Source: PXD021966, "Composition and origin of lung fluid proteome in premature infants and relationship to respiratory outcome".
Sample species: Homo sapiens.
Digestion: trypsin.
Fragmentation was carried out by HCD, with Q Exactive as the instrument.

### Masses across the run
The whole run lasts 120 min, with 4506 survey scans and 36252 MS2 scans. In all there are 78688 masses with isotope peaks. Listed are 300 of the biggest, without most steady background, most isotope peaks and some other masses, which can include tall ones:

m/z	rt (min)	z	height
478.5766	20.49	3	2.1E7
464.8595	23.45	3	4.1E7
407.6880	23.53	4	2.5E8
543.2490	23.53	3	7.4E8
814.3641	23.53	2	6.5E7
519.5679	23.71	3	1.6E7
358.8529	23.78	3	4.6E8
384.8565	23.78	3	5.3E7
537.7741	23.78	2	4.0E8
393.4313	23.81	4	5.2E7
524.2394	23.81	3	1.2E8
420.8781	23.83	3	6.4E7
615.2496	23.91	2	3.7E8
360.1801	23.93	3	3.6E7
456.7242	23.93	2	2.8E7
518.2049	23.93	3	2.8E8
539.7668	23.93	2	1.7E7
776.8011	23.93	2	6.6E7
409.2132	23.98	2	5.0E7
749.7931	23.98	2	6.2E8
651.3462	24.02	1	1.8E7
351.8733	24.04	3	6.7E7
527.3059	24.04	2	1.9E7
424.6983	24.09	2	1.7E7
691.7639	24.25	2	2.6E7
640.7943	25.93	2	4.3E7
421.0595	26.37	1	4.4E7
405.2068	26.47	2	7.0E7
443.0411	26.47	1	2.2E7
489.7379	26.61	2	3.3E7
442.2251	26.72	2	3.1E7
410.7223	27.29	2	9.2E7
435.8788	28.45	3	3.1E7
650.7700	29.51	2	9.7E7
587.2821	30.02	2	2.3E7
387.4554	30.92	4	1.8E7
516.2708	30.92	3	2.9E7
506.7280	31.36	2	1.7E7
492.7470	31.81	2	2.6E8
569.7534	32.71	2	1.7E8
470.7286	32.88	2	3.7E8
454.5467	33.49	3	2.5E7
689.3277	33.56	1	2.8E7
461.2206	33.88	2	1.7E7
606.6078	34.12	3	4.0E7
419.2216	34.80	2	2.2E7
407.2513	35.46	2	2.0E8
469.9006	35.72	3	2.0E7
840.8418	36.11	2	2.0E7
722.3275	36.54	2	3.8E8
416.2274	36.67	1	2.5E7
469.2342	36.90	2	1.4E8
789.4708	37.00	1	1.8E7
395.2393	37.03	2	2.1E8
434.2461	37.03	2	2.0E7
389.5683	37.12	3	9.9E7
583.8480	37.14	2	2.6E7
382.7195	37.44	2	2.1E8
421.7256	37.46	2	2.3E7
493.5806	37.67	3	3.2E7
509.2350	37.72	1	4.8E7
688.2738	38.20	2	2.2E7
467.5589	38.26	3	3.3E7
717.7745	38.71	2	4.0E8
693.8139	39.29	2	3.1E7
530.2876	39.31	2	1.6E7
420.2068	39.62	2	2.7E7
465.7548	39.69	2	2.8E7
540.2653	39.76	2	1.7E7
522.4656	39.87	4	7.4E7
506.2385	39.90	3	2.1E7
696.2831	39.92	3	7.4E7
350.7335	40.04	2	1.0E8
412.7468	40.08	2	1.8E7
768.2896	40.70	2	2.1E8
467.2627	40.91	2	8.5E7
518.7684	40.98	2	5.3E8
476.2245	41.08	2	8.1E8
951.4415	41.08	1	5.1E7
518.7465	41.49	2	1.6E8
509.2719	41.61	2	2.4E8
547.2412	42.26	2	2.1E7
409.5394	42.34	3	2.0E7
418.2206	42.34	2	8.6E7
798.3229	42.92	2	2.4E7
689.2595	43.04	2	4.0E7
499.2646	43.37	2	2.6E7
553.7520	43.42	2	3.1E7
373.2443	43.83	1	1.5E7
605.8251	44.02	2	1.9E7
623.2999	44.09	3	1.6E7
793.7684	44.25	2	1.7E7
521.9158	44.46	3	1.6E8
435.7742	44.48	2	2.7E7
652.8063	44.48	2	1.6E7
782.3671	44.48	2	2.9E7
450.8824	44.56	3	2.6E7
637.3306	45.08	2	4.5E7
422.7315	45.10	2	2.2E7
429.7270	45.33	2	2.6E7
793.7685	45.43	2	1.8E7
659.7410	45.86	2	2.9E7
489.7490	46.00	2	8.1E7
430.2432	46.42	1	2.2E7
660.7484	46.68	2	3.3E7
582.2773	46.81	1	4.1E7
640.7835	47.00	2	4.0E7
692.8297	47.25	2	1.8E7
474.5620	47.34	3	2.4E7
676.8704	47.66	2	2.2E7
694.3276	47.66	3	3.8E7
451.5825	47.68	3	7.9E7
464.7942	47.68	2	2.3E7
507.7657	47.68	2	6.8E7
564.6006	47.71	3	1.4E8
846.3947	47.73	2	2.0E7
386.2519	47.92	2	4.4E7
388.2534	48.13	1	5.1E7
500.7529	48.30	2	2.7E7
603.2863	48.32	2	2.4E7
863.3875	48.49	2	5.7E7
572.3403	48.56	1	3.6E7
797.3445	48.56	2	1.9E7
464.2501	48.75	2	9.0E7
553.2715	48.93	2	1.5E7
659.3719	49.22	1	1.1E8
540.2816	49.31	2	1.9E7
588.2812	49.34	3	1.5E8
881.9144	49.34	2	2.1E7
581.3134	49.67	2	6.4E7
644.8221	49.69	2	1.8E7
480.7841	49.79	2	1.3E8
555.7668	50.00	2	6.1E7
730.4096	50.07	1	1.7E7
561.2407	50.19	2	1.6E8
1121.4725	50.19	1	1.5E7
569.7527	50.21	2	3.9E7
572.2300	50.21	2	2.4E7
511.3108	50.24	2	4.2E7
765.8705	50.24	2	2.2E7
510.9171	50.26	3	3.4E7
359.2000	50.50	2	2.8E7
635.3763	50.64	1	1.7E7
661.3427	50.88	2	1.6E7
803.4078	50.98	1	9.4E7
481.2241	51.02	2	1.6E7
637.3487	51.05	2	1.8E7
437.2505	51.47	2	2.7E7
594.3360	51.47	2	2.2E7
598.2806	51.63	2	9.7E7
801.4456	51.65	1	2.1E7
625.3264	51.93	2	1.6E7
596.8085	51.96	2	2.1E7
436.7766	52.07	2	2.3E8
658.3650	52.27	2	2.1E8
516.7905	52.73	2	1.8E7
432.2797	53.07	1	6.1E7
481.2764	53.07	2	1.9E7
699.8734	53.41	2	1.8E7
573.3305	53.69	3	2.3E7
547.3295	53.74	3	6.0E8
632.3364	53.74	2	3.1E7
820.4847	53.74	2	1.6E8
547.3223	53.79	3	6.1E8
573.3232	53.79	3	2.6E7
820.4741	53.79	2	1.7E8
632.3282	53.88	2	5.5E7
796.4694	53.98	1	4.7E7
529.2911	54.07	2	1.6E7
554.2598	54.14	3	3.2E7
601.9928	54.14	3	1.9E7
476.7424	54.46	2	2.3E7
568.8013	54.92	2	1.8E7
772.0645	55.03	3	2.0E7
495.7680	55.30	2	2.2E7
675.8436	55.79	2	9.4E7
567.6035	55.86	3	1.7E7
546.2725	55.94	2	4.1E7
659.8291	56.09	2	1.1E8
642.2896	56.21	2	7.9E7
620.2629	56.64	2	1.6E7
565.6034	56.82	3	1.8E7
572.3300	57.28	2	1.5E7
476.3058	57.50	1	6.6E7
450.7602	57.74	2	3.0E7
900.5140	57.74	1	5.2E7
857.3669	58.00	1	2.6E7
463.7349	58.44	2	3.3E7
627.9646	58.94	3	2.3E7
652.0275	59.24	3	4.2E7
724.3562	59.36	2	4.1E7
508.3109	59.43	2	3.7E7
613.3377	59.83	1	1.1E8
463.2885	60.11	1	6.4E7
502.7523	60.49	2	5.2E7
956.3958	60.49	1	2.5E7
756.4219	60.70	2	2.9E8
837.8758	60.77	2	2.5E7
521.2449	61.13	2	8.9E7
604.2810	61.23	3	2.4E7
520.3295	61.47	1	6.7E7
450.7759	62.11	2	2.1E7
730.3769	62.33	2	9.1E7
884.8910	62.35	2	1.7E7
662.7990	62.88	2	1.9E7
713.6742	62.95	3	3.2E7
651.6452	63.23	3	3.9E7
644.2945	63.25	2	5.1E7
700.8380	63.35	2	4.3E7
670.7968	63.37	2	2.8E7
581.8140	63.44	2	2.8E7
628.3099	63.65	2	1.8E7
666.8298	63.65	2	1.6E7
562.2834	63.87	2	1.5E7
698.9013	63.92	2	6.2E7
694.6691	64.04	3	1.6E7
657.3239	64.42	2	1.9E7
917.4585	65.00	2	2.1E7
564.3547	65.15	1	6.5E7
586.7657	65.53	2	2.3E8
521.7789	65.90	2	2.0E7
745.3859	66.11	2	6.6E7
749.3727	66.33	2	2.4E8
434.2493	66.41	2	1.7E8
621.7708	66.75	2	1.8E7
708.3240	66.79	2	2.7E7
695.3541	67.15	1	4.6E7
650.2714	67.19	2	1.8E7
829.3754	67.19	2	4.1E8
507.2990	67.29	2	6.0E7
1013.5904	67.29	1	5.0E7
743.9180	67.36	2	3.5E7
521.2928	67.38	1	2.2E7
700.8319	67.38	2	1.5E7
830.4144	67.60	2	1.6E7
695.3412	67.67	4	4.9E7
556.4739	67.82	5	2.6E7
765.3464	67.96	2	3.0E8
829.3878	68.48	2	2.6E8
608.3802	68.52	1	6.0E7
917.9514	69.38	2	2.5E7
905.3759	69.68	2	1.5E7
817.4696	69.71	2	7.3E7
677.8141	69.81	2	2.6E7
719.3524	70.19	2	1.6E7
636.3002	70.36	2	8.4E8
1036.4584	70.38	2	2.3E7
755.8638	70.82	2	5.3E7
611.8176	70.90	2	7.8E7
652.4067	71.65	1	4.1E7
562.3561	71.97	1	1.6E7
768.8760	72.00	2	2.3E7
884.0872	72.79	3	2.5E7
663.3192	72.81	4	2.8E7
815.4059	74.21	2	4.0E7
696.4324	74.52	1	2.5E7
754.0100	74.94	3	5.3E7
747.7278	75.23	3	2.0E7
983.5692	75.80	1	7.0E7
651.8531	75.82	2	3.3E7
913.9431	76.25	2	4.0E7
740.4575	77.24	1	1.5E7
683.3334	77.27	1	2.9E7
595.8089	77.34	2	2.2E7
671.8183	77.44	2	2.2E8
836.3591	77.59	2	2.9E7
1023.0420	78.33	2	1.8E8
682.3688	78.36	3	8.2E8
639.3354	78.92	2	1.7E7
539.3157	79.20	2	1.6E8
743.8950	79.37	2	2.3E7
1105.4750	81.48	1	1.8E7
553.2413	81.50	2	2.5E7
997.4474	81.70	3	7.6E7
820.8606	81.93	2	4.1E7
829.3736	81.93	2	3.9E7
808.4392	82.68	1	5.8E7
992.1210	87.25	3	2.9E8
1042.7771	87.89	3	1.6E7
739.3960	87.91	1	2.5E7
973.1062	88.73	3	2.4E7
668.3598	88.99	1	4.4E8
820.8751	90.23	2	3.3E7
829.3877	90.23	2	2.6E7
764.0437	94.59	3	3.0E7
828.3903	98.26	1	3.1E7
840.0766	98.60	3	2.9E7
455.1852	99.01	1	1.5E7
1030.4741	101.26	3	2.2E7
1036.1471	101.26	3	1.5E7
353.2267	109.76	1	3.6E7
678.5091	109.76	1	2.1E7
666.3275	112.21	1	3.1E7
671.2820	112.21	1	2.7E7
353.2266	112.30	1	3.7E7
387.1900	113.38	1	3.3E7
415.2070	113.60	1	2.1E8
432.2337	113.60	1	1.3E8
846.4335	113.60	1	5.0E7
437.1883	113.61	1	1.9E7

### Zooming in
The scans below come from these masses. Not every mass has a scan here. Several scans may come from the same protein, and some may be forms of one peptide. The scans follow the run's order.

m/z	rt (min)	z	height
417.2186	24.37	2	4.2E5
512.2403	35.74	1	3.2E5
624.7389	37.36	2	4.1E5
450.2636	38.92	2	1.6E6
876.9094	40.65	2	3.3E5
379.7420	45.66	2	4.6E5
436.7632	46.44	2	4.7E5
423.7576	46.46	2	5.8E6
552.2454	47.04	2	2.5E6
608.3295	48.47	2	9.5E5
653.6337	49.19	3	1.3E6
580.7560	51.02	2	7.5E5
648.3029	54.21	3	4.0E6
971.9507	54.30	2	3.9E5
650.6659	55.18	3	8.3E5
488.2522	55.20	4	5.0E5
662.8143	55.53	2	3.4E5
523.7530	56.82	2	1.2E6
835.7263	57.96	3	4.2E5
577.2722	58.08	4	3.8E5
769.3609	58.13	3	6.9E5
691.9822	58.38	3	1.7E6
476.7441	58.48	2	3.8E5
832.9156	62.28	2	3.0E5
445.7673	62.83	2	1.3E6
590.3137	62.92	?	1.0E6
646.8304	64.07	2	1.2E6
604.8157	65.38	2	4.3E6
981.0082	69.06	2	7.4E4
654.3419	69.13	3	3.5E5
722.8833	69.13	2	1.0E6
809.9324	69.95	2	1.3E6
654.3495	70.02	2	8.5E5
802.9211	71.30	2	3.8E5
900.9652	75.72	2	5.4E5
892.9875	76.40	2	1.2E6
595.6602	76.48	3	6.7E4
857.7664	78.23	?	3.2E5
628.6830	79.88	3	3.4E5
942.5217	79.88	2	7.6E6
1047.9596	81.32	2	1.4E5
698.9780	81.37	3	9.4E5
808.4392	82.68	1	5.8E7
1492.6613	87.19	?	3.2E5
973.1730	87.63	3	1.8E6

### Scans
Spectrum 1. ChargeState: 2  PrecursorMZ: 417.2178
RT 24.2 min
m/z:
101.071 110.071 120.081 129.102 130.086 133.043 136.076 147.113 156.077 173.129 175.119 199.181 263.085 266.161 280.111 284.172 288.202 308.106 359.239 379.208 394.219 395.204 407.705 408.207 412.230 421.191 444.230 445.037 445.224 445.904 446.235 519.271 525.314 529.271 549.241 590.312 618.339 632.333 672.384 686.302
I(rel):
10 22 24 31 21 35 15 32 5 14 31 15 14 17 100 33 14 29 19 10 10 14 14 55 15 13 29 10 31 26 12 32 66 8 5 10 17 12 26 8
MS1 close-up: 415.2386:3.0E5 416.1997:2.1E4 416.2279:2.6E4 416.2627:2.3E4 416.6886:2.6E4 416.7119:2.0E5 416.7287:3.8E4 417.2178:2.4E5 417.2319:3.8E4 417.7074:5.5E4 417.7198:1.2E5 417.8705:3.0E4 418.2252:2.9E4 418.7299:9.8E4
Top candidate: QSVC(+57.02)ALR
Conf.: 99%
Other contenders: none in contention
Fragment matches:
133.043: immonium C(cam)
519.271: y4
175.119: y1
359.239: y3
618.339: y5
288.202: y2
101.071: a1

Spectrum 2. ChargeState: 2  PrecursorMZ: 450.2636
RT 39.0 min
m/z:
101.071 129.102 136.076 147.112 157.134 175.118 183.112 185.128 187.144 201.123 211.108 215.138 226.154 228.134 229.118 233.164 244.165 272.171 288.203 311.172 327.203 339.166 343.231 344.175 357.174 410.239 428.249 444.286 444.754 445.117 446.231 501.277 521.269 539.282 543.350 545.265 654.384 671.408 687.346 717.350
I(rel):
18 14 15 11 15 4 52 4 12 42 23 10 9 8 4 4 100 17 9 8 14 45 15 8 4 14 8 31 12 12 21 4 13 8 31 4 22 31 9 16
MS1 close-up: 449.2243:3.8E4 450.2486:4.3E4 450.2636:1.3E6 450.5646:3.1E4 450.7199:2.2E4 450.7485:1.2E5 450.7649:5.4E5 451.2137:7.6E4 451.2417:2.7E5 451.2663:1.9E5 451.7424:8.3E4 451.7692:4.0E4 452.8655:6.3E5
Top candidate: EVQVTVPK
Conf.: 99%
Other contenders: none in contention
Fragment matches:
244.165: y2
339.166: b3-H2O
201.123: a2
543.350: y5
671.408: y6
444.286: y4
211.108: b2-H2O
654.384: y6-NH3
101.071: immonium Q
343.231: y3
129.102: y1-H2O
327.203: y6-H2O++
147.112: y1
226.154: y2-H2O
539.282: b5-H2O
228.134: int(VQ)
428.249: int(VQVT)
229.118: b2
357.174: b3

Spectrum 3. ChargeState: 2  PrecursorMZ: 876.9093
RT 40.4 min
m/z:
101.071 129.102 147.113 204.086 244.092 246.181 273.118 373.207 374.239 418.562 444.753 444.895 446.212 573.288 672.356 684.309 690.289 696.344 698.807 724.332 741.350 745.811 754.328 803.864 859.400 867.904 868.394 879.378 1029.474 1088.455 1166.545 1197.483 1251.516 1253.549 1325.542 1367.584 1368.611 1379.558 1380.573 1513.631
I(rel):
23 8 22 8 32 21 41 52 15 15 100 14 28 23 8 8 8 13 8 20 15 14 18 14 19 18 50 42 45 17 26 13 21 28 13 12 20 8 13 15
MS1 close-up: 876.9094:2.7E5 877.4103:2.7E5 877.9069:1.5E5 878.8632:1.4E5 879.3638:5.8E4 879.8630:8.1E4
Top candidate: SGQLNSHGC(+57.02)FYQQVK
Conf.: 99%
Other contenders: none in contention
Fragment matches:
868.394: precursor-NH3++
1029.474: y8
273.118: b3
1253.549: y10
1166.545: y9
101.071: immonium Q
147.113: y1
246.181: y2
1251.516: b11
724.332: b7
867.904: precursor-H2O++
754.328: b13++
1088.455: b10
374.239: y3
803.864: b14++
745.811: b13-NH3++
696.344: a7
1380.573: b12 isotope
129.102: y1-H2O
684.309: y11++
1379.558: b12
690.289: b12++

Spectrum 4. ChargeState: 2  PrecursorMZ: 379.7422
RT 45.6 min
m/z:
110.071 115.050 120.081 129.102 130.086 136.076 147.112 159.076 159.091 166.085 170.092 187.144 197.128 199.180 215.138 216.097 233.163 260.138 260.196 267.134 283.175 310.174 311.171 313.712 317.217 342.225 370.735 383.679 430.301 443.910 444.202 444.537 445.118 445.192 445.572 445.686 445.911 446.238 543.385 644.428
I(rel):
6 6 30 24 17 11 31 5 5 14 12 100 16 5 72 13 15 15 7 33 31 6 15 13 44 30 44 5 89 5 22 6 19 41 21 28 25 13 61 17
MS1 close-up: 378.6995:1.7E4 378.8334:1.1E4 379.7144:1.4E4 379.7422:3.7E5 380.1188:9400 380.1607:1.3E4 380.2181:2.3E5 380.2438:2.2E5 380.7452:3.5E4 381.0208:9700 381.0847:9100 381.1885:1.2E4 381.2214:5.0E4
Top candidate: GGTLLGLK
Conf.: 99%
Other contenders: none in contention
Fragment matches:
430.301: y4
543.385: y5
370.735: precursor-H2O++
317.217: y3
147.112: y1
342.225: y7-H2O++
129.102: y1-H2O
130.086: y1-NH3
644.428: y6
311.171: b4-H2O
216.097: b3
313.712: y6-H2O++
260.196: y2
115.050: b2

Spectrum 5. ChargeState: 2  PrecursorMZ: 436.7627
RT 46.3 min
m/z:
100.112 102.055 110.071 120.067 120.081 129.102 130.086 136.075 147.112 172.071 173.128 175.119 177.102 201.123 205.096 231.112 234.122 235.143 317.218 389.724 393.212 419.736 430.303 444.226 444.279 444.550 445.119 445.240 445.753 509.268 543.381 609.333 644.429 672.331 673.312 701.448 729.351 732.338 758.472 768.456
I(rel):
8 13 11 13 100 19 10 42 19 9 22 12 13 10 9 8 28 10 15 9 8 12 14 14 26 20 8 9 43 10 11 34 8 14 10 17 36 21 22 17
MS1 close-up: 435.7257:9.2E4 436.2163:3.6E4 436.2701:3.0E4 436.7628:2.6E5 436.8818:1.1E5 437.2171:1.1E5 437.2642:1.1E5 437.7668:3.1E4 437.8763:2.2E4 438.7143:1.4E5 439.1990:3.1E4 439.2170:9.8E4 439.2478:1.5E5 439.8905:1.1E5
Against scan 4, the neutral mass is about 114.04 Da heavier. Recurring here: that scan's y1, y3, y4, y5 and y6.
Top candidate: NGGTLLGLK
Conf.: 99%
Other contenders: none in contention
Fragment matches:
758.472: y8
129.102: y1-H2O
147.112: y1
701.448: y7
317.218: y3
430.303: y4
543.381: y5
130.086: y1-NH3
172.071: b2
644.429: y6

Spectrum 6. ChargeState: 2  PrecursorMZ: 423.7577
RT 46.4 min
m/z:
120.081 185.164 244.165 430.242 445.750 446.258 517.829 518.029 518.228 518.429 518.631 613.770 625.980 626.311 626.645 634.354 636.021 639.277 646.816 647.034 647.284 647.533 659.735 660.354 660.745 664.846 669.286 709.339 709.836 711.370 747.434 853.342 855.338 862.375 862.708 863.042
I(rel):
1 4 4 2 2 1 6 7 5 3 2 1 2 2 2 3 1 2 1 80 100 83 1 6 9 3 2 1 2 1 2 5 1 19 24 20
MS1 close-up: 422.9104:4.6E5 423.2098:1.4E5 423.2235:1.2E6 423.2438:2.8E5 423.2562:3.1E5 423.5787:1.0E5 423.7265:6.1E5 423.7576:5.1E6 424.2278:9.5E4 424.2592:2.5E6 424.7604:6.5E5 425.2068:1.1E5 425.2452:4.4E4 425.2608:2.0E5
Top candidate: VLNYLPK
Conf.: 55%
Other contenders: none in contention
Fragment matches:
185.164: a2
244.165: y2
634.354: y5
747.434: y6

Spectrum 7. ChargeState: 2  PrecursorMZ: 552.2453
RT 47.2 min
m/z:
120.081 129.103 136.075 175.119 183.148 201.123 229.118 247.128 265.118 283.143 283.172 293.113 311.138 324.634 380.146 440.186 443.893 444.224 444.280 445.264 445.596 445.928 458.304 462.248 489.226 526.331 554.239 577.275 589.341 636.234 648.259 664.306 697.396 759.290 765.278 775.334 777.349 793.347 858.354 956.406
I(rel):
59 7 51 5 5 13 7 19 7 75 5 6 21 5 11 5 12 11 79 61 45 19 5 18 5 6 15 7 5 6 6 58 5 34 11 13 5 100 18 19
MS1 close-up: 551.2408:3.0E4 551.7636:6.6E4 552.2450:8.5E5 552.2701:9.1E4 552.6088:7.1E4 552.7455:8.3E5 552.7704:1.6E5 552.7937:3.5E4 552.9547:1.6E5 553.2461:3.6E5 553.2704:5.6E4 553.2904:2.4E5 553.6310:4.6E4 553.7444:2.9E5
Top candidate: FYESDVMGR
Conf.: 99%
Other contenders: none in contention
Fragment matches:
793.347: y7
283.143: a2
120.081: immonium F
664.306: y6
136.075: immonium Y
311.138: b2
956.406: y8
462.248: y4
775.334: y7-H2O
380.146: int(YES)
577.275: y5
265.118: int(YE-CO)
293.113: int(YE)
175.119: y1

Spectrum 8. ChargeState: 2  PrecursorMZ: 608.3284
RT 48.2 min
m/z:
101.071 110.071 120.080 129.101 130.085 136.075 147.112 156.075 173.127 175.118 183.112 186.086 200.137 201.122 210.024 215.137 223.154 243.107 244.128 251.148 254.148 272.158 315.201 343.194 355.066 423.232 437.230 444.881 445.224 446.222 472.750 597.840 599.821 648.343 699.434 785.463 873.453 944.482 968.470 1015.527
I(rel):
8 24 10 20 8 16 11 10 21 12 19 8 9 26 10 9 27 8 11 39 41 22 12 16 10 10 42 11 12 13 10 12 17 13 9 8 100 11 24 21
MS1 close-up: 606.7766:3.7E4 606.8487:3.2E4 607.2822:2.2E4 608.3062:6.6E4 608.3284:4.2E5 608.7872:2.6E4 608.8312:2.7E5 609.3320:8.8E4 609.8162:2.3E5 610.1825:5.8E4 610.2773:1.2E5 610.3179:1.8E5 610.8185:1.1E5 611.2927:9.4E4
Top candidate: VTAAPQSVCALR
Conf.: 90%
Other contenders: none in contention
Fragment matches:
873.453: y8
437.230: y8++
254.148: b3-H2O
201.122: b2
272.158: b3
173.127: a2
1015.527: y10
183.112: b2-H2O
343.194: b4
648.343: y6
315.201: a4
175.118: y1
944.482: y9
244.128: int(TAA)
472.750: y9++
101.071: immonium Q

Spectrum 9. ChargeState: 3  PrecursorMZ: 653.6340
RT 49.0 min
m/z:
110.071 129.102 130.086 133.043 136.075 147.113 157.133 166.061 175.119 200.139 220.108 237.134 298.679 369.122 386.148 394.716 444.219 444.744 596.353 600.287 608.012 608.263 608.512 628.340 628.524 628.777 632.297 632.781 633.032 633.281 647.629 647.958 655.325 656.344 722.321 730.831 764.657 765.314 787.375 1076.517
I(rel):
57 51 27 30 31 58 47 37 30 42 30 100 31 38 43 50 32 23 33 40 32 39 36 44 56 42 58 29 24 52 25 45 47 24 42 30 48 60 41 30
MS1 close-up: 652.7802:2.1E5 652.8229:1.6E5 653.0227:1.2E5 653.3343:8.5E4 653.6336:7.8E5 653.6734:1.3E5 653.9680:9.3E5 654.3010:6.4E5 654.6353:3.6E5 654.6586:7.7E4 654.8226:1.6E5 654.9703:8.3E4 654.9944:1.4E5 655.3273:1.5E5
Top candidate: C(+57.02)PQLQQYEM(+15.99)HGPEGLR
Conf.: 75%
Other contenders: none in contention
Fragment matches:
632.297: precursor-CH4SO+++
110.071: immonium H
647.958: precursor-NH3+++
628.340: y6
386.148: b3
722.321: y12-NH3++
787.375: y13++
600.287: y15+++
369.122: b3-NH3
136.075: immonium Y
175.119: y1
133.043: a1
730.831: y12++
647.629: precursor-H2O+++

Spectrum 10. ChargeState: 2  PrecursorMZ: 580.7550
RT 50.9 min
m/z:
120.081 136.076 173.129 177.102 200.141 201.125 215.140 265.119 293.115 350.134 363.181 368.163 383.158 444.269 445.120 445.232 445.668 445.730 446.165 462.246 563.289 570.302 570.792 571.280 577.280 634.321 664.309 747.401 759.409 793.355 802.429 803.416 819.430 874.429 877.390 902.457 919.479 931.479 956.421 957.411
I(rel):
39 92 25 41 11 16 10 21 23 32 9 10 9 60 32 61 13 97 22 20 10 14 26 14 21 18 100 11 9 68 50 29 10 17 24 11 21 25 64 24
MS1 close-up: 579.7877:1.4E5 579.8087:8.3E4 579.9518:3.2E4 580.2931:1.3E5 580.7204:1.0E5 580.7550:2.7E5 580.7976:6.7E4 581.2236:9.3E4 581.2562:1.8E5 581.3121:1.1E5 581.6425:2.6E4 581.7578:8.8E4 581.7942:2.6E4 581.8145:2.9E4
Relative to scan 7, the neutral mass is about 57.02 Da heavier. The peaks in common include scan 7's y4, y5, y6, y7 and y8. Shifted by that mass: that scan's b2 to 368.163 (b3 here).
Top candidate: GFYESDVMGR
Conf.: 99%
Other contenders: none in contention
Fragment matches:
664.309: y6
136.076: immonium Y
793.355: y7
956.421: y8
177.102: a2
120.081: immonium F
577.280: y5
462.246: y4
368.163: b3
363.181: y3

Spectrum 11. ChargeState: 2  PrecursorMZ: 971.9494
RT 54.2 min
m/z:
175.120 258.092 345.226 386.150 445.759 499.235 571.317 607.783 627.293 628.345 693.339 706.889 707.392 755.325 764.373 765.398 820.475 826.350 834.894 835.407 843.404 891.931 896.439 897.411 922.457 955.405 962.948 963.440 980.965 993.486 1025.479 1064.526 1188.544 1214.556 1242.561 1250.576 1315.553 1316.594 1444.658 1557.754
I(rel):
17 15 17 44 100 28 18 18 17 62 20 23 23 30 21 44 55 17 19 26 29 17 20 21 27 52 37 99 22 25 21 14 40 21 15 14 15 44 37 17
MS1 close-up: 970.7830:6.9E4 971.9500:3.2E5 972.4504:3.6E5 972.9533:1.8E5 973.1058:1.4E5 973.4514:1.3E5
Top candidate: C(+57.02)PQLQQYEMHGPEGLR
Conf.: 99%
Other contenders: none in contention
Fragment matches:
963.440: precursor-NH3++
628.345: y6
765.398: y7
386.150: b3
1316.594: y11
1188.544: y10
962.948: precursor-H2O++
1444.658: y12
843.404: y14++
499.235: b4
1025.479: y9
896.439: y8
834.894: y14-NH3++
571.317: y5
627.293: b5
345.226: y3
891.931: y15++
175.120: y1
1557.754: y13
258.092: b2
1315.553: b10

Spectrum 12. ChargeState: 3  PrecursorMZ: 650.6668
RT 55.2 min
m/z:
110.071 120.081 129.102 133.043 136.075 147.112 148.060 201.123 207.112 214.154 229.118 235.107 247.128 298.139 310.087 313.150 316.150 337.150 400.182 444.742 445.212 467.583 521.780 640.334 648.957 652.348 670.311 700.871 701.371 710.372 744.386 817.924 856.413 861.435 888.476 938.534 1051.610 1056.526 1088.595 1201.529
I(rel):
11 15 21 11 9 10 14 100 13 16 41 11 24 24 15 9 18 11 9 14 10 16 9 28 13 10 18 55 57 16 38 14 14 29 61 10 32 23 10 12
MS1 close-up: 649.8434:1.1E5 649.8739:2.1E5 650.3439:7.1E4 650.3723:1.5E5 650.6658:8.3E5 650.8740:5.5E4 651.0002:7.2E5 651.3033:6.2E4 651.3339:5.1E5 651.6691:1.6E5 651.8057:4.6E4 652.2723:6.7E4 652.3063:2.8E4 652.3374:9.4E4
Top candidate: DLSFSPSQSLPASHAHLR
Conf.: 90%
Other contenders: none in contention
Fragment matches:
201.123: a2
888.476: y8
701.371: y13++ isotope
700.871: y13++
229.118: b2
744.386: y14++
861.435: y16++
298.139: b3-H2O
316.150: b3
120.081: immonium F
817.924: y15++
444.742: y8++
207.112: int(SF-CO)
235.107: int(SF)
110.071: immonium H
445.212: b4-H2O
652.348: y12++
1088.595: y10
400.182: int(SPSQ)
313.150: int(PSQ)

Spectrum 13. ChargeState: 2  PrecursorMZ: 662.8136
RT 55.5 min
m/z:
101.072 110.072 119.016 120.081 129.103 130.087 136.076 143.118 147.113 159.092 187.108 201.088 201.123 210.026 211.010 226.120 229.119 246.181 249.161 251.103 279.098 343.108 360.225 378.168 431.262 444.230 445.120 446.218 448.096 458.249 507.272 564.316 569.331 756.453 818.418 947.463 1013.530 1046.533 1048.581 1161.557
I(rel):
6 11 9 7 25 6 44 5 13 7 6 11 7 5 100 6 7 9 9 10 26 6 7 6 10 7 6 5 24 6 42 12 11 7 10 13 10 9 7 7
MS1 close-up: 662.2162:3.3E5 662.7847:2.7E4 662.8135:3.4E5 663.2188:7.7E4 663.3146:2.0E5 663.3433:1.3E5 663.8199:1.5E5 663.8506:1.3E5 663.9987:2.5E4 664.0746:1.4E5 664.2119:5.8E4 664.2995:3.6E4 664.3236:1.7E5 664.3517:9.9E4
Top candidate: YDVENC(+57.02)LANKV
Conf.: 99%
Other contenders: none in contention
Fragment matches:
136.076: immonium Y
279.098: b2
947.463: y8
251.103: a2
818.418: y7
431.262: y4
246.181: y2
1046.533: y9
1161.557: y10
360.225: y3
378.168: b3

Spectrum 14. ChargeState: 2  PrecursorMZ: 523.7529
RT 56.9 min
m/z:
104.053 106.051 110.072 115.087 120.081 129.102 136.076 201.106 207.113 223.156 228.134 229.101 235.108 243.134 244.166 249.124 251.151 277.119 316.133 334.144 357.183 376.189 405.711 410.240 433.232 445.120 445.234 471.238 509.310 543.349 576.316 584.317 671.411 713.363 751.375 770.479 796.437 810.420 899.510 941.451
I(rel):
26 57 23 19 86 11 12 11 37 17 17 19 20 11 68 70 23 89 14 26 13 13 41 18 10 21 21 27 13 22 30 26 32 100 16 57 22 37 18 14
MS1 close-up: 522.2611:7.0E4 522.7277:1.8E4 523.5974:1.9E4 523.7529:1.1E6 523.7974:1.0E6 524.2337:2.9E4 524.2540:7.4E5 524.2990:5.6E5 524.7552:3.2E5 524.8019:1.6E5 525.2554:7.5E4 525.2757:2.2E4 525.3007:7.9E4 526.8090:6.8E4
Top candidate: SFVHLEPMS
Conf.: 98%
Other contenders: none in contention
Fragment matches:
713.363: b6
120.081: immonium F
106.051: y1
405.711: b7++
207.113: a2
810.420: b7
471.238: b4
334.144: y3
104.053: immonium M
584.317: b5
110.072: immonium H
251.151: int(HL)
235.108: b2
229.101: int(PM)
223.156: int(HL-CO)
941.451: b8
316.133: y3-H2O
357.183: b6++
243.134: int(LE)
201.106: int(PM-CO)

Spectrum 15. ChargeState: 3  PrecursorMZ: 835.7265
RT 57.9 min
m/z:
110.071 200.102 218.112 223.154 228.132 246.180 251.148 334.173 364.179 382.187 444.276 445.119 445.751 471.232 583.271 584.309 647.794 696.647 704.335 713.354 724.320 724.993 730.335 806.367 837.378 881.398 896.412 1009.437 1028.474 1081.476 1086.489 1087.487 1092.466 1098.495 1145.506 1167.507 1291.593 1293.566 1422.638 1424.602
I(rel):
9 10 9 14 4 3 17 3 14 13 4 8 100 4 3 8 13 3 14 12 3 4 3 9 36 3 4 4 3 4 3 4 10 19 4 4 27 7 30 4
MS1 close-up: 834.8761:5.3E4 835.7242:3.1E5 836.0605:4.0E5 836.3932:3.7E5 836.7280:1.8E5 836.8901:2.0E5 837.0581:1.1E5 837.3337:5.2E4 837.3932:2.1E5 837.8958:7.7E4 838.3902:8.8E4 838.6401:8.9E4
Compared with scan 14, this peptide measures about 1458.67 Da heavier. The peaks in common include that scan's b4, b5 and b6.
Top candidate: SFVHLEPMSHELPC(+57.02)GHTQTVQA
Conf.: 90%
Other contenders: none in contention
Fragment matches:
1098.495: y10
704.335: b12++
647.794: b11++
713.354: b6
200.102: y2-H2O
110.071: immonium H
218.112: y2
584.309: b5
1009.437: y18-NH3++
471.232: b4
1081.476: y10-NH3
1028.474: b9
730.335: y13-H2O++
583.271: b10++
1086.489: y19++
334.173: b3

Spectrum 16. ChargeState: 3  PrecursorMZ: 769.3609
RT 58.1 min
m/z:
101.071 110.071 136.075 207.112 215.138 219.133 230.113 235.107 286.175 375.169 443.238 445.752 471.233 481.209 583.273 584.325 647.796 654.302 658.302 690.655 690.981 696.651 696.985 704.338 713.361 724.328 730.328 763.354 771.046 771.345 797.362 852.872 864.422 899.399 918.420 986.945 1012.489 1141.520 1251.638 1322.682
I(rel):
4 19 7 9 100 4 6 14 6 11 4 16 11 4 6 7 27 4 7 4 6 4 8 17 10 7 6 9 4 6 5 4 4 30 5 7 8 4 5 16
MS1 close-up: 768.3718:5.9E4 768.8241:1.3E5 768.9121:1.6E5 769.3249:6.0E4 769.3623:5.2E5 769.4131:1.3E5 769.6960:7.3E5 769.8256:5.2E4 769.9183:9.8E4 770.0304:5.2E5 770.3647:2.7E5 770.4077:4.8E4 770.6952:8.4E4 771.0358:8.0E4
Compared with scan 15, the neutral mass is about 199.10 Da lighter. Recurring here: that scan's b4, b6, b10++, b11++ and b12++. Moved by the same mass, divided by the ion's charge: scan 15's y10 to 899.399 (y8 here), y19++ to 986.945 (y17++ here).
Top candidate: SFVHLEPMSHELPC(+57.02)GHTQTV
Conf.: 90%
Other contenders: none in contention
Fragment matches:
899.399: y8
647.796: b11++
110.071: immonium H
704.338: b12++
235.107: b2
471.233: b4
713.361: b6
763.354: precursor-H2O+++
207.112: a2
1012.489: y9
658.302: y17+++
986.945: y17++
583.273: b10++
230.113: int(TQ)
797.362: y14++
918.420: y16++
1141.520: y10
101.071: immonium Q
443.238: a4
852.872: y15-H2O++
219.133: y2

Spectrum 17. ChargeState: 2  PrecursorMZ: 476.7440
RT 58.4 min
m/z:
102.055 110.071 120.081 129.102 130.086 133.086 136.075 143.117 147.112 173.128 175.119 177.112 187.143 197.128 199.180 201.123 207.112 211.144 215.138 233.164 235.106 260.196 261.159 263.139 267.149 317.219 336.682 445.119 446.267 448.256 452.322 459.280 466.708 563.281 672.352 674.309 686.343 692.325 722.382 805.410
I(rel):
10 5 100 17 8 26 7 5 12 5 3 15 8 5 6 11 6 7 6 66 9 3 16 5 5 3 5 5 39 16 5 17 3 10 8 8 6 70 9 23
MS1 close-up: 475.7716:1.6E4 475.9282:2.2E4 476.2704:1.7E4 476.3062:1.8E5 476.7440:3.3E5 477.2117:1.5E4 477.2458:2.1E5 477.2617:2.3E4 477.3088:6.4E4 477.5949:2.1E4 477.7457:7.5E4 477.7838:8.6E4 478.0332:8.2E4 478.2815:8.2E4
Top candidate: FLEDMGLK
Conf.: 99%
Other contenders: none in contention
Fragment matches:
120.081: immonium F
692.325: y6
233.164: a2
805.410: y7
129.102: y1-H2O
261.159: b2
448.256: y4
147.112: y1
102.055: immonium E
563.281: y5
674.309: y6-H2O
130.086: y1-NH3
317.219: y3
260.196: y2

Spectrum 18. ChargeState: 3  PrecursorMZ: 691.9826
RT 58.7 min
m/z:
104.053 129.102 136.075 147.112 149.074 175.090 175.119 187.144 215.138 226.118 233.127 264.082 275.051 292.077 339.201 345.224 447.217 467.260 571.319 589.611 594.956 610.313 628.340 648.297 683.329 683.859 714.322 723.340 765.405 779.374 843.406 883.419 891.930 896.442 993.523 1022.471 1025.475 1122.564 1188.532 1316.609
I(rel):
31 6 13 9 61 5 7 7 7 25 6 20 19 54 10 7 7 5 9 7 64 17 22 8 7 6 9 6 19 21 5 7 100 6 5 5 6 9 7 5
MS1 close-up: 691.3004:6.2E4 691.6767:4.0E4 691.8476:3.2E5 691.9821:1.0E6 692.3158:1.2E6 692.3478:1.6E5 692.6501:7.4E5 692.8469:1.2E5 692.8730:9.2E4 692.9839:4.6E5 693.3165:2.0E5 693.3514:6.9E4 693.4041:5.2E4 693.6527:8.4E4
Compared with scan 11, this peptide measures about 131.04 Da heavier. Recurring here: scan 11's y6, y7, y8, y9, y10, y11, y14++ and y15++.
Top candidate: MC(+57.02)PQLQQYEMHGPEGLR
Conf.: 99%
Other contenders: none in contention
Fragment matches:
891.930: y15++
594.956: y15+++
292.077: b2
104.053: immonium M
226.118: int(PQ)
628.340: y6
779.374: y13++
264.082: a2
765.405: y7
136.075: immonium Y
339.201: int(PQL)
571.319: y5
714.322: y12-NH3++
648.297: y16+++
883.419: y15-NH3++
1188.532: y10
175.119: y1
345.224: y3
1025.475: y9
896.442: y8
467.260: int(PQLQ)
1316.609: y11
843.406: y14++

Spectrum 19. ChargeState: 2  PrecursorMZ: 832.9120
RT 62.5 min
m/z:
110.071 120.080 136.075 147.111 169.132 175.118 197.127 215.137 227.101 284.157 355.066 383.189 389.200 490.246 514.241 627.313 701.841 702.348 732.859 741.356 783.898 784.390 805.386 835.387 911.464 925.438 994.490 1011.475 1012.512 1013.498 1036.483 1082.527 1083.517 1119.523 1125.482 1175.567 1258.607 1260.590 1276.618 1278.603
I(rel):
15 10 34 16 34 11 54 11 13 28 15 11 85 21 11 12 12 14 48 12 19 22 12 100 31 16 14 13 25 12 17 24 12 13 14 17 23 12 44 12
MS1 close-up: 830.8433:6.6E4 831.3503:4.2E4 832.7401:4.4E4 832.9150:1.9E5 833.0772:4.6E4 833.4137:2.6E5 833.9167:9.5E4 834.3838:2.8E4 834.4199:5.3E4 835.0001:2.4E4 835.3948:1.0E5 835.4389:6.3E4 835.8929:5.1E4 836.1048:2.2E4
Top candidate: HNVYINGITYTPVSS
Conf.: 99%
Other contenders: none in contention
Fragment matches:
389.200: y4
1276.618: b11
136.075: immonium Y
911.464: b8
284.157: int(PVS)
1012.512: b9
1258.607: b11-H2O
490.246: y5
1175.567: b10
110.071: immonium H
994.490: b9-H2O
741.356: b6
627.313: b5
514.241: b4

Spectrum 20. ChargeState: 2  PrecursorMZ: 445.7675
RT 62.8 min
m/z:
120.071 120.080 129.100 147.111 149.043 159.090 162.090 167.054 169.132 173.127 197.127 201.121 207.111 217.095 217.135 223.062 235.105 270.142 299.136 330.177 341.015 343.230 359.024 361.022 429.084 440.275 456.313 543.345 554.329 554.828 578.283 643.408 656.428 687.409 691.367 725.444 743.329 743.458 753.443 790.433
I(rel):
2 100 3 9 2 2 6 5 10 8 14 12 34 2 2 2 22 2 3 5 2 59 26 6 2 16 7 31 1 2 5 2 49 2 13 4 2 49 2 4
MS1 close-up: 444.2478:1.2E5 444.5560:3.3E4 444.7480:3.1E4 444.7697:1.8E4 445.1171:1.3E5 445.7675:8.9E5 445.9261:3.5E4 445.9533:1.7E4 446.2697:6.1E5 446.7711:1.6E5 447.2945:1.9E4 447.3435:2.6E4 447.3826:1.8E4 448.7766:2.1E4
Top candidate: FSISIPVK
Conf.: 99%
Other contenders: none in contention
Fragment matches:
120.080: immonium F
343.230: y3
743.458: y7
656.428: y6
207.111: a2
543.345: y5
235.105: b2
197.127: int(PV)
201.121: int(SI)
169.132: int(PV-CO)
147.111: y1
173.127: int(SI-CO)
456.313: y4
330.177: b3-H2O
725.444: y7-H2O
129.100: y1-H2O
217.095: b2-H2O

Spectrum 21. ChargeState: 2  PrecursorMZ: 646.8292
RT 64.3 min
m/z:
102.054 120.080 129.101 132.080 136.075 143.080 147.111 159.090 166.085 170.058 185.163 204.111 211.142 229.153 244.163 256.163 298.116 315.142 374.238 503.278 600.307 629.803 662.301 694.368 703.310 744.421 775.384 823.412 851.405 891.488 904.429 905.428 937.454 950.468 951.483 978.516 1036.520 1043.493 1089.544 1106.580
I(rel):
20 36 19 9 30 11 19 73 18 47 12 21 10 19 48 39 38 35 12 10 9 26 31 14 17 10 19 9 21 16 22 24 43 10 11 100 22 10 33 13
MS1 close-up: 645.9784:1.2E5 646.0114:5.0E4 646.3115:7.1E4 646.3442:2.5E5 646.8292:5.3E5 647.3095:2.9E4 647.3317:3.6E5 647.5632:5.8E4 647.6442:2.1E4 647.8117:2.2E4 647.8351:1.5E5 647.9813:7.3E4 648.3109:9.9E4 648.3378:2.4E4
Top candidate: WQSFQLEGGLK
Conf.: 99%
Other contenders: none in contention
Fragment matches:
978.516: y9
159.090: immonium W
298.116: b2-NH3
120.080: immonium F
315.142: b2
1089.544: y10-NH3
102.054: immonium E
129.101: y1-H2O
147.111: y1
891.488: y8
1106.580: y10
374.238: y4
503.278: y5
744.421: y7

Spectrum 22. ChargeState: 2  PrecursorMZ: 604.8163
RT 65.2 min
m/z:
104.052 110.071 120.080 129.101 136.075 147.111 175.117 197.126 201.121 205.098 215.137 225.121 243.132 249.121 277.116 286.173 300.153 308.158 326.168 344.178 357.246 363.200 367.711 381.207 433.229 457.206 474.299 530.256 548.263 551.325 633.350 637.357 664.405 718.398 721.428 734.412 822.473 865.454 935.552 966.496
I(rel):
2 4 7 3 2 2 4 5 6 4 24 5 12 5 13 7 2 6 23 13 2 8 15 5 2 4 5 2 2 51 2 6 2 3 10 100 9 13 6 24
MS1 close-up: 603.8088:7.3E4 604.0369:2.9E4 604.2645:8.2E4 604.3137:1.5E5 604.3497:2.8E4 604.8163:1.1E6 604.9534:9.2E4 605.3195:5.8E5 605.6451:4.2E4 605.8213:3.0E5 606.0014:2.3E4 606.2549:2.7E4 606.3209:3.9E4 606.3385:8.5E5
Top candidate: ELTMPYSVIR
Conf.: 99%
Other contenders: none in contention
Fragment matches:
734.412: y6
215.137: a2
966.496: y8
326.168: b3-H2O
367.711: y6++
865.454: y7
344.178: b3
243.132: b2
637.357: y5
225.121: b2-H2O
474.299: y4
175.117: y1
457.206: b4-H2O
104.052: immonium M
433.229: y7++
136.075: immonium Y

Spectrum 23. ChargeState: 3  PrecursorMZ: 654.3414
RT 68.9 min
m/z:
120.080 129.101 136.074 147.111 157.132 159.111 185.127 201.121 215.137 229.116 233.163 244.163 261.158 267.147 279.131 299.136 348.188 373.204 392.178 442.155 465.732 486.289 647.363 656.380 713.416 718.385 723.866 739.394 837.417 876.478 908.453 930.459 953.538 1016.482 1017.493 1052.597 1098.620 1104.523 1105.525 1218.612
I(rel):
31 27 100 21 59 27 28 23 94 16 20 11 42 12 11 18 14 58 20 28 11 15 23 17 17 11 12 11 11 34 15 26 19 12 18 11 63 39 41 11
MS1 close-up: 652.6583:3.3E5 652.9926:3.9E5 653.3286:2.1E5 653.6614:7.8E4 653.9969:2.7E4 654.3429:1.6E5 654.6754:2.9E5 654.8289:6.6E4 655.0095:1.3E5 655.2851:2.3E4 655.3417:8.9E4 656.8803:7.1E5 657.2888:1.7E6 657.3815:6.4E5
Top candidate: KPDAELSASSVYNLLPEK
Conf.: 90%
Other contenders: none in contention
Fragment matches:
136.074: immonium Y
373.204: y3
876.478: y7
129.101: y1-H2O
147.111: y1
713.416: y6
486.289: y4
908.453: y17-NH3++

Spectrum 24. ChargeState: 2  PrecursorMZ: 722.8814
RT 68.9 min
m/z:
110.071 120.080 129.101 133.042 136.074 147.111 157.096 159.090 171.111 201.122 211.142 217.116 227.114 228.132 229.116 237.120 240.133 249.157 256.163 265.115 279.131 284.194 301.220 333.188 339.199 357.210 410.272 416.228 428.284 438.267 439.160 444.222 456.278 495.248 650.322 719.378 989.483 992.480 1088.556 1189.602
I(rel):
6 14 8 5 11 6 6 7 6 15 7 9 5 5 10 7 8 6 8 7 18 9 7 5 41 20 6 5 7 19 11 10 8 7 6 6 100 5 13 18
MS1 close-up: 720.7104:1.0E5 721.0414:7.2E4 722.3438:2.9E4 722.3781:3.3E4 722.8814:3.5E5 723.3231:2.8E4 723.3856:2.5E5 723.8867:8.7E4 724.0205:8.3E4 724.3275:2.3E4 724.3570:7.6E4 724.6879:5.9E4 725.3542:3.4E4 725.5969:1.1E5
Top candidate: VGVTVPDTITEWK
Conf.: 99%
Other contenders: none in contention
Fragment matches:
989.483: y8
339.199: b4-H2O
357.210: b4
438.267: b5-H2O
1189.602: y10
201.122: int(VT)
1088.556: y9
444.222: y3-H2O
129.101: a2
256.163: b3
456.278: b5
495.248: y8++
159.090: immonium W
428.284: a5
147.111: y1
157.096: b2
333.188: y2

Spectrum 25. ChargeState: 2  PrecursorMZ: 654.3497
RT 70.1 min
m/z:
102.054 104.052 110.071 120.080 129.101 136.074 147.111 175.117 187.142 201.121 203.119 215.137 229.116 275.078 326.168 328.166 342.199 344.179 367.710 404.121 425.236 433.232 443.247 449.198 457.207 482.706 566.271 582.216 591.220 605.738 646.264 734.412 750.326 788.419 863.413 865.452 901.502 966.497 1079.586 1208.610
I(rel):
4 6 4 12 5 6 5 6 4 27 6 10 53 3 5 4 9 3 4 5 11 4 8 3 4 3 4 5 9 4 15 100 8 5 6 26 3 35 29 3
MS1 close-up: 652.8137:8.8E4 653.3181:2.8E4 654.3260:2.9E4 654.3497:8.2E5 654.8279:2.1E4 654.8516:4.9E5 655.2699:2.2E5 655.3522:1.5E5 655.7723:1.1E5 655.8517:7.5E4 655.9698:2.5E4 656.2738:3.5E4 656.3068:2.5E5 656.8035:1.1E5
Compared with scan 22, this peptide measures about 99.07 Da heavier. Recurring here: scan 22's y1, y6, y6++, y7, y7++ and y8. Moved by the same mass: scan 22's b2 to 342.199 (b3 here), b3 to 443.247 (b4 here).
Top candidate: VELTMPYSVIR
Conf.: 99%
Other contenders: none in contention
Fragment matches:
734.412: y6
229.116: b2
966.497: y8
1079.586: y9
201.121: a2
865.452: y7
425.236: b4-H2O
215.137: int(LT)
342.199: b3
443.247: b4
136.074: immonium Y
104.052: immonium M
175.117: y1
326.168: int(ELT-H2O)
187.142: int(LT-CO)
102.054: immonium E
433.232: y7++
367.710: y6++
344.179: int(ELT)

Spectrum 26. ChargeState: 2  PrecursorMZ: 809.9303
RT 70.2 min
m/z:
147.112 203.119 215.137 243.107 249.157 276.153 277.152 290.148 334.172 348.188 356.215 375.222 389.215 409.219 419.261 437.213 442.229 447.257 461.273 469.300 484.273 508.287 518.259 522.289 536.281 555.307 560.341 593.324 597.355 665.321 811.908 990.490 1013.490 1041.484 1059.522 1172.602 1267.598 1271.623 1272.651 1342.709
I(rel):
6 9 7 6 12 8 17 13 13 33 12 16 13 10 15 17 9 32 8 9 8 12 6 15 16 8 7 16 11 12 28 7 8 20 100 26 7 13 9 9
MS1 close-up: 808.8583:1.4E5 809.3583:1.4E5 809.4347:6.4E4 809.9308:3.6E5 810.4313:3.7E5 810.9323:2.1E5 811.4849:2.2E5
Top candidate: IYAVLPTGDVIGDSAK
Conf.: 85%
Other contenders: none in contention
Fragment matches:
1059.522: y11
348.188: b3
447.257: b4
1172.602: y12
277.152: b2
419.261: a4
334.172: int(YAV)
249.157: a2
1342.709: y14
560.341: b5
147.112: y1

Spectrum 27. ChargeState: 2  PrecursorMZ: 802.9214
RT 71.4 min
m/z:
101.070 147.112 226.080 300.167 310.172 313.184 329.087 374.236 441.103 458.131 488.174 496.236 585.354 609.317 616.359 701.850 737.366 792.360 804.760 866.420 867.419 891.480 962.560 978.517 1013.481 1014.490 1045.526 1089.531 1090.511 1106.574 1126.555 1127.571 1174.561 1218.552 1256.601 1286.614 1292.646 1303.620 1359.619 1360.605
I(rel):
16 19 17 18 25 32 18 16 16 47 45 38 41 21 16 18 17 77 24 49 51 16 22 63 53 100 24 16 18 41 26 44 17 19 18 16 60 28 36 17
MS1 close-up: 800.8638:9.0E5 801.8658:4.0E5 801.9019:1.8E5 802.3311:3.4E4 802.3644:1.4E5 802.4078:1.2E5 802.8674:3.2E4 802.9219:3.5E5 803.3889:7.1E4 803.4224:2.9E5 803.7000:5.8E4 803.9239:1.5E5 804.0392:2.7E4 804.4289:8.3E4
Relative to scan 21, this peptide measures about 312.18 Da heavier. The peaks in common include that scan's y1, y4, y8, y9 and y10.
Top candidate: IAQWQSFQLEGGLK
Conf.: 99%
Other contenders: none in contention
Fragment matches:
978.517: y9
1292.646: y11
1106.574: y10
313.184: b3
147.112: y1
701.850: y12-H2O++
737.366: y13-H2O++
891.480: y8
616.359: y6
101.070: immonium Q
374.236: y4

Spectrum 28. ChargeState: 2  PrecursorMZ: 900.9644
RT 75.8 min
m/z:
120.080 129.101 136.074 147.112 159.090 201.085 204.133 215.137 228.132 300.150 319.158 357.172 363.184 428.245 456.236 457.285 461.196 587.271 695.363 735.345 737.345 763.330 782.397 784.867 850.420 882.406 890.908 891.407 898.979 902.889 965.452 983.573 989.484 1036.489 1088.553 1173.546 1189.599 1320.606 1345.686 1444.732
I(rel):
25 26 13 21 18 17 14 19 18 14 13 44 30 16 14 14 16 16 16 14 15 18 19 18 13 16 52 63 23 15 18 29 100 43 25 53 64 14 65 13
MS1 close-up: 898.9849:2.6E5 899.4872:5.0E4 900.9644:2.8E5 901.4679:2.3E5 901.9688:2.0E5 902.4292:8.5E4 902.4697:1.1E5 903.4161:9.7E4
Compared with scan 24, this peptide measures about 356.17 Da heavier. Recurring here: scan 24's y1, y8, y9 and y10.
Top candidate: GVAEVGVTVPDTITEWK
Conf.: 90%
Other contenders: none in contention
Fragment matches:
989.484: y8
1345.686: y12
1189.599: y10
357.172: b4
129.101: a2
1088.553: y9
147.112: y1
228.132: b3
159.090: immonium W
428.245: a5
695.363: b8-H2O
456.236: b5
300.150: int(VAE)

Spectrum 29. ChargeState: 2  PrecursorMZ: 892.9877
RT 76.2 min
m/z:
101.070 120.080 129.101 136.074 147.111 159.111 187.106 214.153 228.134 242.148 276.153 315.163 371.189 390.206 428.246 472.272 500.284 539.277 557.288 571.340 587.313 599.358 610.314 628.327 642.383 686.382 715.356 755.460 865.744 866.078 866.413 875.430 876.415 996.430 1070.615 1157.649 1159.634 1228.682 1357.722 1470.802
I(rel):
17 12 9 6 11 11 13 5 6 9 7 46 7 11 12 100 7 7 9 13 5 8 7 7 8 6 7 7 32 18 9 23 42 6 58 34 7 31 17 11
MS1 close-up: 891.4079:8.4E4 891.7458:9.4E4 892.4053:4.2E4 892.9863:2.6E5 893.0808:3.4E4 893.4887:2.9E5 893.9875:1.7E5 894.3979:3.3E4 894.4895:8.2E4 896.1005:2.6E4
Top candidate: SVQLEASPAFLAVPVEK
Conf.: 99%
Other contenders: none in contention
Fragment matches:
472.272: y4
1070.615: y10
315.163: b3
1157.649: y11
1228.682: y12
101.070: immonium Q
1357.722: y13
571.340: y5
187.106: b2
428.246: b4
120.080: immonium F
1470.802: y14
159.111: a2
147.111: y1
557.288: b5
242.148: int(QL)
866.413: b9-NH3
129.101: y1-H2O
628.327: b6
610.314: b6-H2O
715.356: b7
371.189: int(QLE)
539.277: b5-H2O
276.153: y2
500.284: int(PAFLA)
755.460: y7
228.134: int(VQ)
214.153: int(QL-CO)

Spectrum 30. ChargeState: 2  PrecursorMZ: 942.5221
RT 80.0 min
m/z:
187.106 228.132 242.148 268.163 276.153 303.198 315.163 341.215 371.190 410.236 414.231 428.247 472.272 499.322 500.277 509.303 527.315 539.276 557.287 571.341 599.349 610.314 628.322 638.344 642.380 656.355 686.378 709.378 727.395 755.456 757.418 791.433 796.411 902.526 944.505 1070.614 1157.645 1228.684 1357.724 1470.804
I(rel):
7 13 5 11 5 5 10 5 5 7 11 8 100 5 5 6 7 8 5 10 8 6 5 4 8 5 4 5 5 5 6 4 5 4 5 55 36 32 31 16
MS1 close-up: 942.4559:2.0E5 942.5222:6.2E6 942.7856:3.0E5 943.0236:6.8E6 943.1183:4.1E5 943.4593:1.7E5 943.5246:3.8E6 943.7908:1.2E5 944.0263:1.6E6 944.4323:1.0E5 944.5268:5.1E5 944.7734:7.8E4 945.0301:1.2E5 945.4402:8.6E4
Relative to scan 29, this peptide measures about 99.07 Da heavier. Recurring here: that scan's y4, y5, y7, y10, y11, y12, y13 and y14. Shifted by that mass: scan 29's b3 to 414.231 (b4 here), b4 to 527.315 (b5 here), b5 to 656.355 (b6 here), b6 to 727.395 (b7 here).
Top candidate: VSVQLEASPAFLAVPVEK
Conf.: 99%
Other contenders: none in contention
Fragment matches:
472.272: y4
1070.614: y10
1157.645: y11
1228.684: y12
1357.724: y13
1470.804: y14
228.132: int(VQ)
268.163: b3-H2O
414.231: b4
571.341: y5
315.163: int(SVQ)
599.349: int(PAFLAV)
642.380: y6
428.247: int(SVQL)
187.106: b2
527.315: b5
509.303: b5-H2O
656.355: b6
276.153: y2
242.148: int(QL)
371.190: int(QLE)
727.395: b7
709.378: b7-H2O
341.215: int(VQL)
796.411: b8-H2O
499.322: a5
755.456: y7
638.344: b6-H2O
902.526: y8

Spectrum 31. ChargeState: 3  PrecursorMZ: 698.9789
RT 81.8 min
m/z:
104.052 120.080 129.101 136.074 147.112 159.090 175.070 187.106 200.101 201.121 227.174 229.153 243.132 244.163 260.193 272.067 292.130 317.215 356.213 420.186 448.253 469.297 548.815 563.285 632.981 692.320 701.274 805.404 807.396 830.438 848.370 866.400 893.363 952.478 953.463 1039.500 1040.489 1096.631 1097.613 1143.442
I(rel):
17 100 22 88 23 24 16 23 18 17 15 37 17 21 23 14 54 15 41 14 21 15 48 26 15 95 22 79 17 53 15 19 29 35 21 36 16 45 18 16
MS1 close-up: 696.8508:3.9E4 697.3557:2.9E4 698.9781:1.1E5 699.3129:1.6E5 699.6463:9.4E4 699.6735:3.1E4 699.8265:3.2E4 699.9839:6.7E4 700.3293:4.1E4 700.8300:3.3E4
Relative to scan 17, the neutral mass is about 1142.44 Da heavier. The peaks in common include scan 17's y1, y2, y3, y4, y5, y6 and y7.
Top candidate: SSTNEKDMYSFLEDMGLK
Conf.: 99%
Other contenders: none in contention
Fragment matches:
120.080: immonium F
692.320: y6
136.074: immonium Y
805.404: y7
1039.500: y9
952.478: y8
893.363: b8
563.285: y5
147.112: y1
260.193: y2
129.101: y1-H2O
448.253: y4
104.052: immonium M
243.132: int(LE)
175.070: b2
1143.442: b10
317.215: y3

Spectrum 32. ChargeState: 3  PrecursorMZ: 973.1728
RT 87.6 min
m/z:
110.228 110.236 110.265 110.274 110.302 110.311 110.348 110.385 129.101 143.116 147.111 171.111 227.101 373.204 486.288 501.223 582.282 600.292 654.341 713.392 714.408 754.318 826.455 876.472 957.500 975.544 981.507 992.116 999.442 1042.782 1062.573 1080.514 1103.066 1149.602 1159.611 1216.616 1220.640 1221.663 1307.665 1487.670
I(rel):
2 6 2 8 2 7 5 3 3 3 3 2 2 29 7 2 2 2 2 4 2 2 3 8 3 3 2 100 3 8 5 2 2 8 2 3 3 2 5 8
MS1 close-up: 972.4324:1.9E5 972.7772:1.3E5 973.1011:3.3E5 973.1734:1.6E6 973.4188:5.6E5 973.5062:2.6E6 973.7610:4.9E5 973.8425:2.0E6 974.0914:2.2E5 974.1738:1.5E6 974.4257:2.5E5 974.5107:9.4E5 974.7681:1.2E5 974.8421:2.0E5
Compared with scan 23, the neutral mass is about 956.49 Da heavier. The peaks in common include that scan's y1, y3, y4 and y7.
Top candidate: AVDQSVLLMKPDAELSASSVYNLLPEK
Conf.: 99%
Other contenders: none in contention
Fragment matches:
373.204: y3
876.472: y7
1149.602: y10
486.288: y4
1307.665: y12
1062.573: y9
129.101: y1-H2O
1220.640: y11
1216.616: b23++
975.544: y8
147.111: y1
826.455: b8
143.116: a2
957.500: b9
171.111: b2
582.282: b6-H2O
600.292: b6
1159.611: y21++
654.341: y12++
501.223: b5

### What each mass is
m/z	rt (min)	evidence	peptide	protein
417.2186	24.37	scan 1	QSVC(+57.02)ALR	A2M
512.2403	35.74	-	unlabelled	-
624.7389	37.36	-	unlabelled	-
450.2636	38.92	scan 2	EVQVTVPK	A2M
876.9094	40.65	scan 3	SGQLNSHGC(+57.02)FYQQVK	A2M
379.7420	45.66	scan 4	GGTLLGLK	A2M
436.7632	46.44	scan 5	NGGTLLGLK	A2M
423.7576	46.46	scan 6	VLNYLPK (uncertain)	A2M (or a close relative), if the peptide is right
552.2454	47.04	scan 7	FYESDVMGR	A2M
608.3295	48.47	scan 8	VTAAPQSVCALR	A2M
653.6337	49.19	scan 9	C(+57.02)PQLQQYEM(+15.99)HGPEGLR (uncertain)	A2M, if the peptide is right
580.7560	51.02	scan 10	GFYESDVMGR	A2M
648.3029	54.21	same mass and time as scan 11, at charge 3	C(+57.02)PQLQQYEMHGPEGLR	A2M
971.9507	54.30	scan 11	C(+57.02)PQLQQYEMHGPEGLR	A2M
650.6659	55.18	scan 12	DLSFSPSQSLPASHAHLR	A2M
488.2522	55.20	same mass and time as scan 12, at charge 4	DLSFSPSQSLPASHAHLR	A2M
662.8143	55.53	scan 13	YDVENC(+57.02)LANKV	A2M
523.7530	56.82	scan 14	SFVHLEPMS	A2M
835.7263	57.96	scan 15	SFVHLEPMSHELPC(+57.02)GHTQTVQA	A2M
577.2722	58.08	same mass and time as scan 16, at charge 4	SFVHLEPMSHELPC(+57.02)GHTQTV	A2M
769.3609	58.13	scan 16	SFVHLEPMSHELPC(+57.02)GHTQTV	A2M
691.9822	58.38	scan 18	MC(+57.02)PQLQQYEMHGPEGLR	A2M
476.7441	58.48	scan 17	FLEDMGLK	A2M
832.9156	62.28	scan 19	HNVYINGITYTPVSS	A2M
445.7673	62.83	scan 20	FSISIPVK	A2M
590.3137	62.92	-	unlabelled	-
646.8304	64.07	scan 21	WQSFQLEGGLK	A2M
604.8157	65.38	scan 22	ELTMPYSVIR	A2M (or a close relative)
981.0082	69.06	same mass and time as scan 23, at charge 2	KPDAELSASSVYNLLPEK	A2M
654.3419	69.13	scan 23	KPDAELSASSVYNLLPEK	A2M
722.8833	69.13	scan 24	VGVTVPDTITEWK	A2M (or a close relative)
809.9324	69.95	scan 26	IYAVLPTGDVIGDSAK	A2M
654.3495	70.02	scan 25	VELTMPYSVIR	A2M (or a close relative)
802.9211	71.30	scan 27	IAQWQSFQLEGGLK	A2M
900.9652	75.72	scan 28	GVAEVGVTVPDTITEWK	A2M (or a close relative)
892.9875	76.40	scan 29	SVQLEASPAFLAVPVEK	A2M
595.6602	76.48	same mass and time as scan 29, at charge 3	SVQLEASPAFLAVPVEK	A2M
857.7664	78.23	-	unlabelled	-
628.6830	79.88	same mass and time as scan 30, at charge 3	VSVQLEASPAFLAVPVEK	A2M
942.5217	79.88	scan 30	VSVQLEASPAFLAVPVEK	A2M
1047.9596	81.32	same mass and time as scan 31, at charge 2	SSTNEKDMYSFLEDMGLK	A2M
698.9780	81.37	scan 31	SSTNEKDMYSFLEDMGLK	A2M
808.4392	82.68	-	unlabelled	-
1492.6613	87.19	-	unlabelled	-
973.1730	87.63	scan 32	AVDQSVLLMKPDAELSASSVYNLLPEK	A2M

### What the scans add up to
- Scans 1, 2, 3, 4, 5, 7, 8, 10, 11, 12, 13, 14, 15, 16, 17, 18, 19, 20, 21, 22, 23, 24, 25, 26, 27, 28, 29, 30, 31 and 32: 30 peptides of Alpha-2-macroglobulin (A2M, P01023). These scans cover residues 175-188, 230-237, 291-305, 457-478, 483-491, 524-531, 542-625, 646-676, 688-704, 706-715, 750-766, 794-804 and 824-841 of its 1474 residues. 4 of the peptides could also come from a close relative. Scans 6 and 9 may belong here too.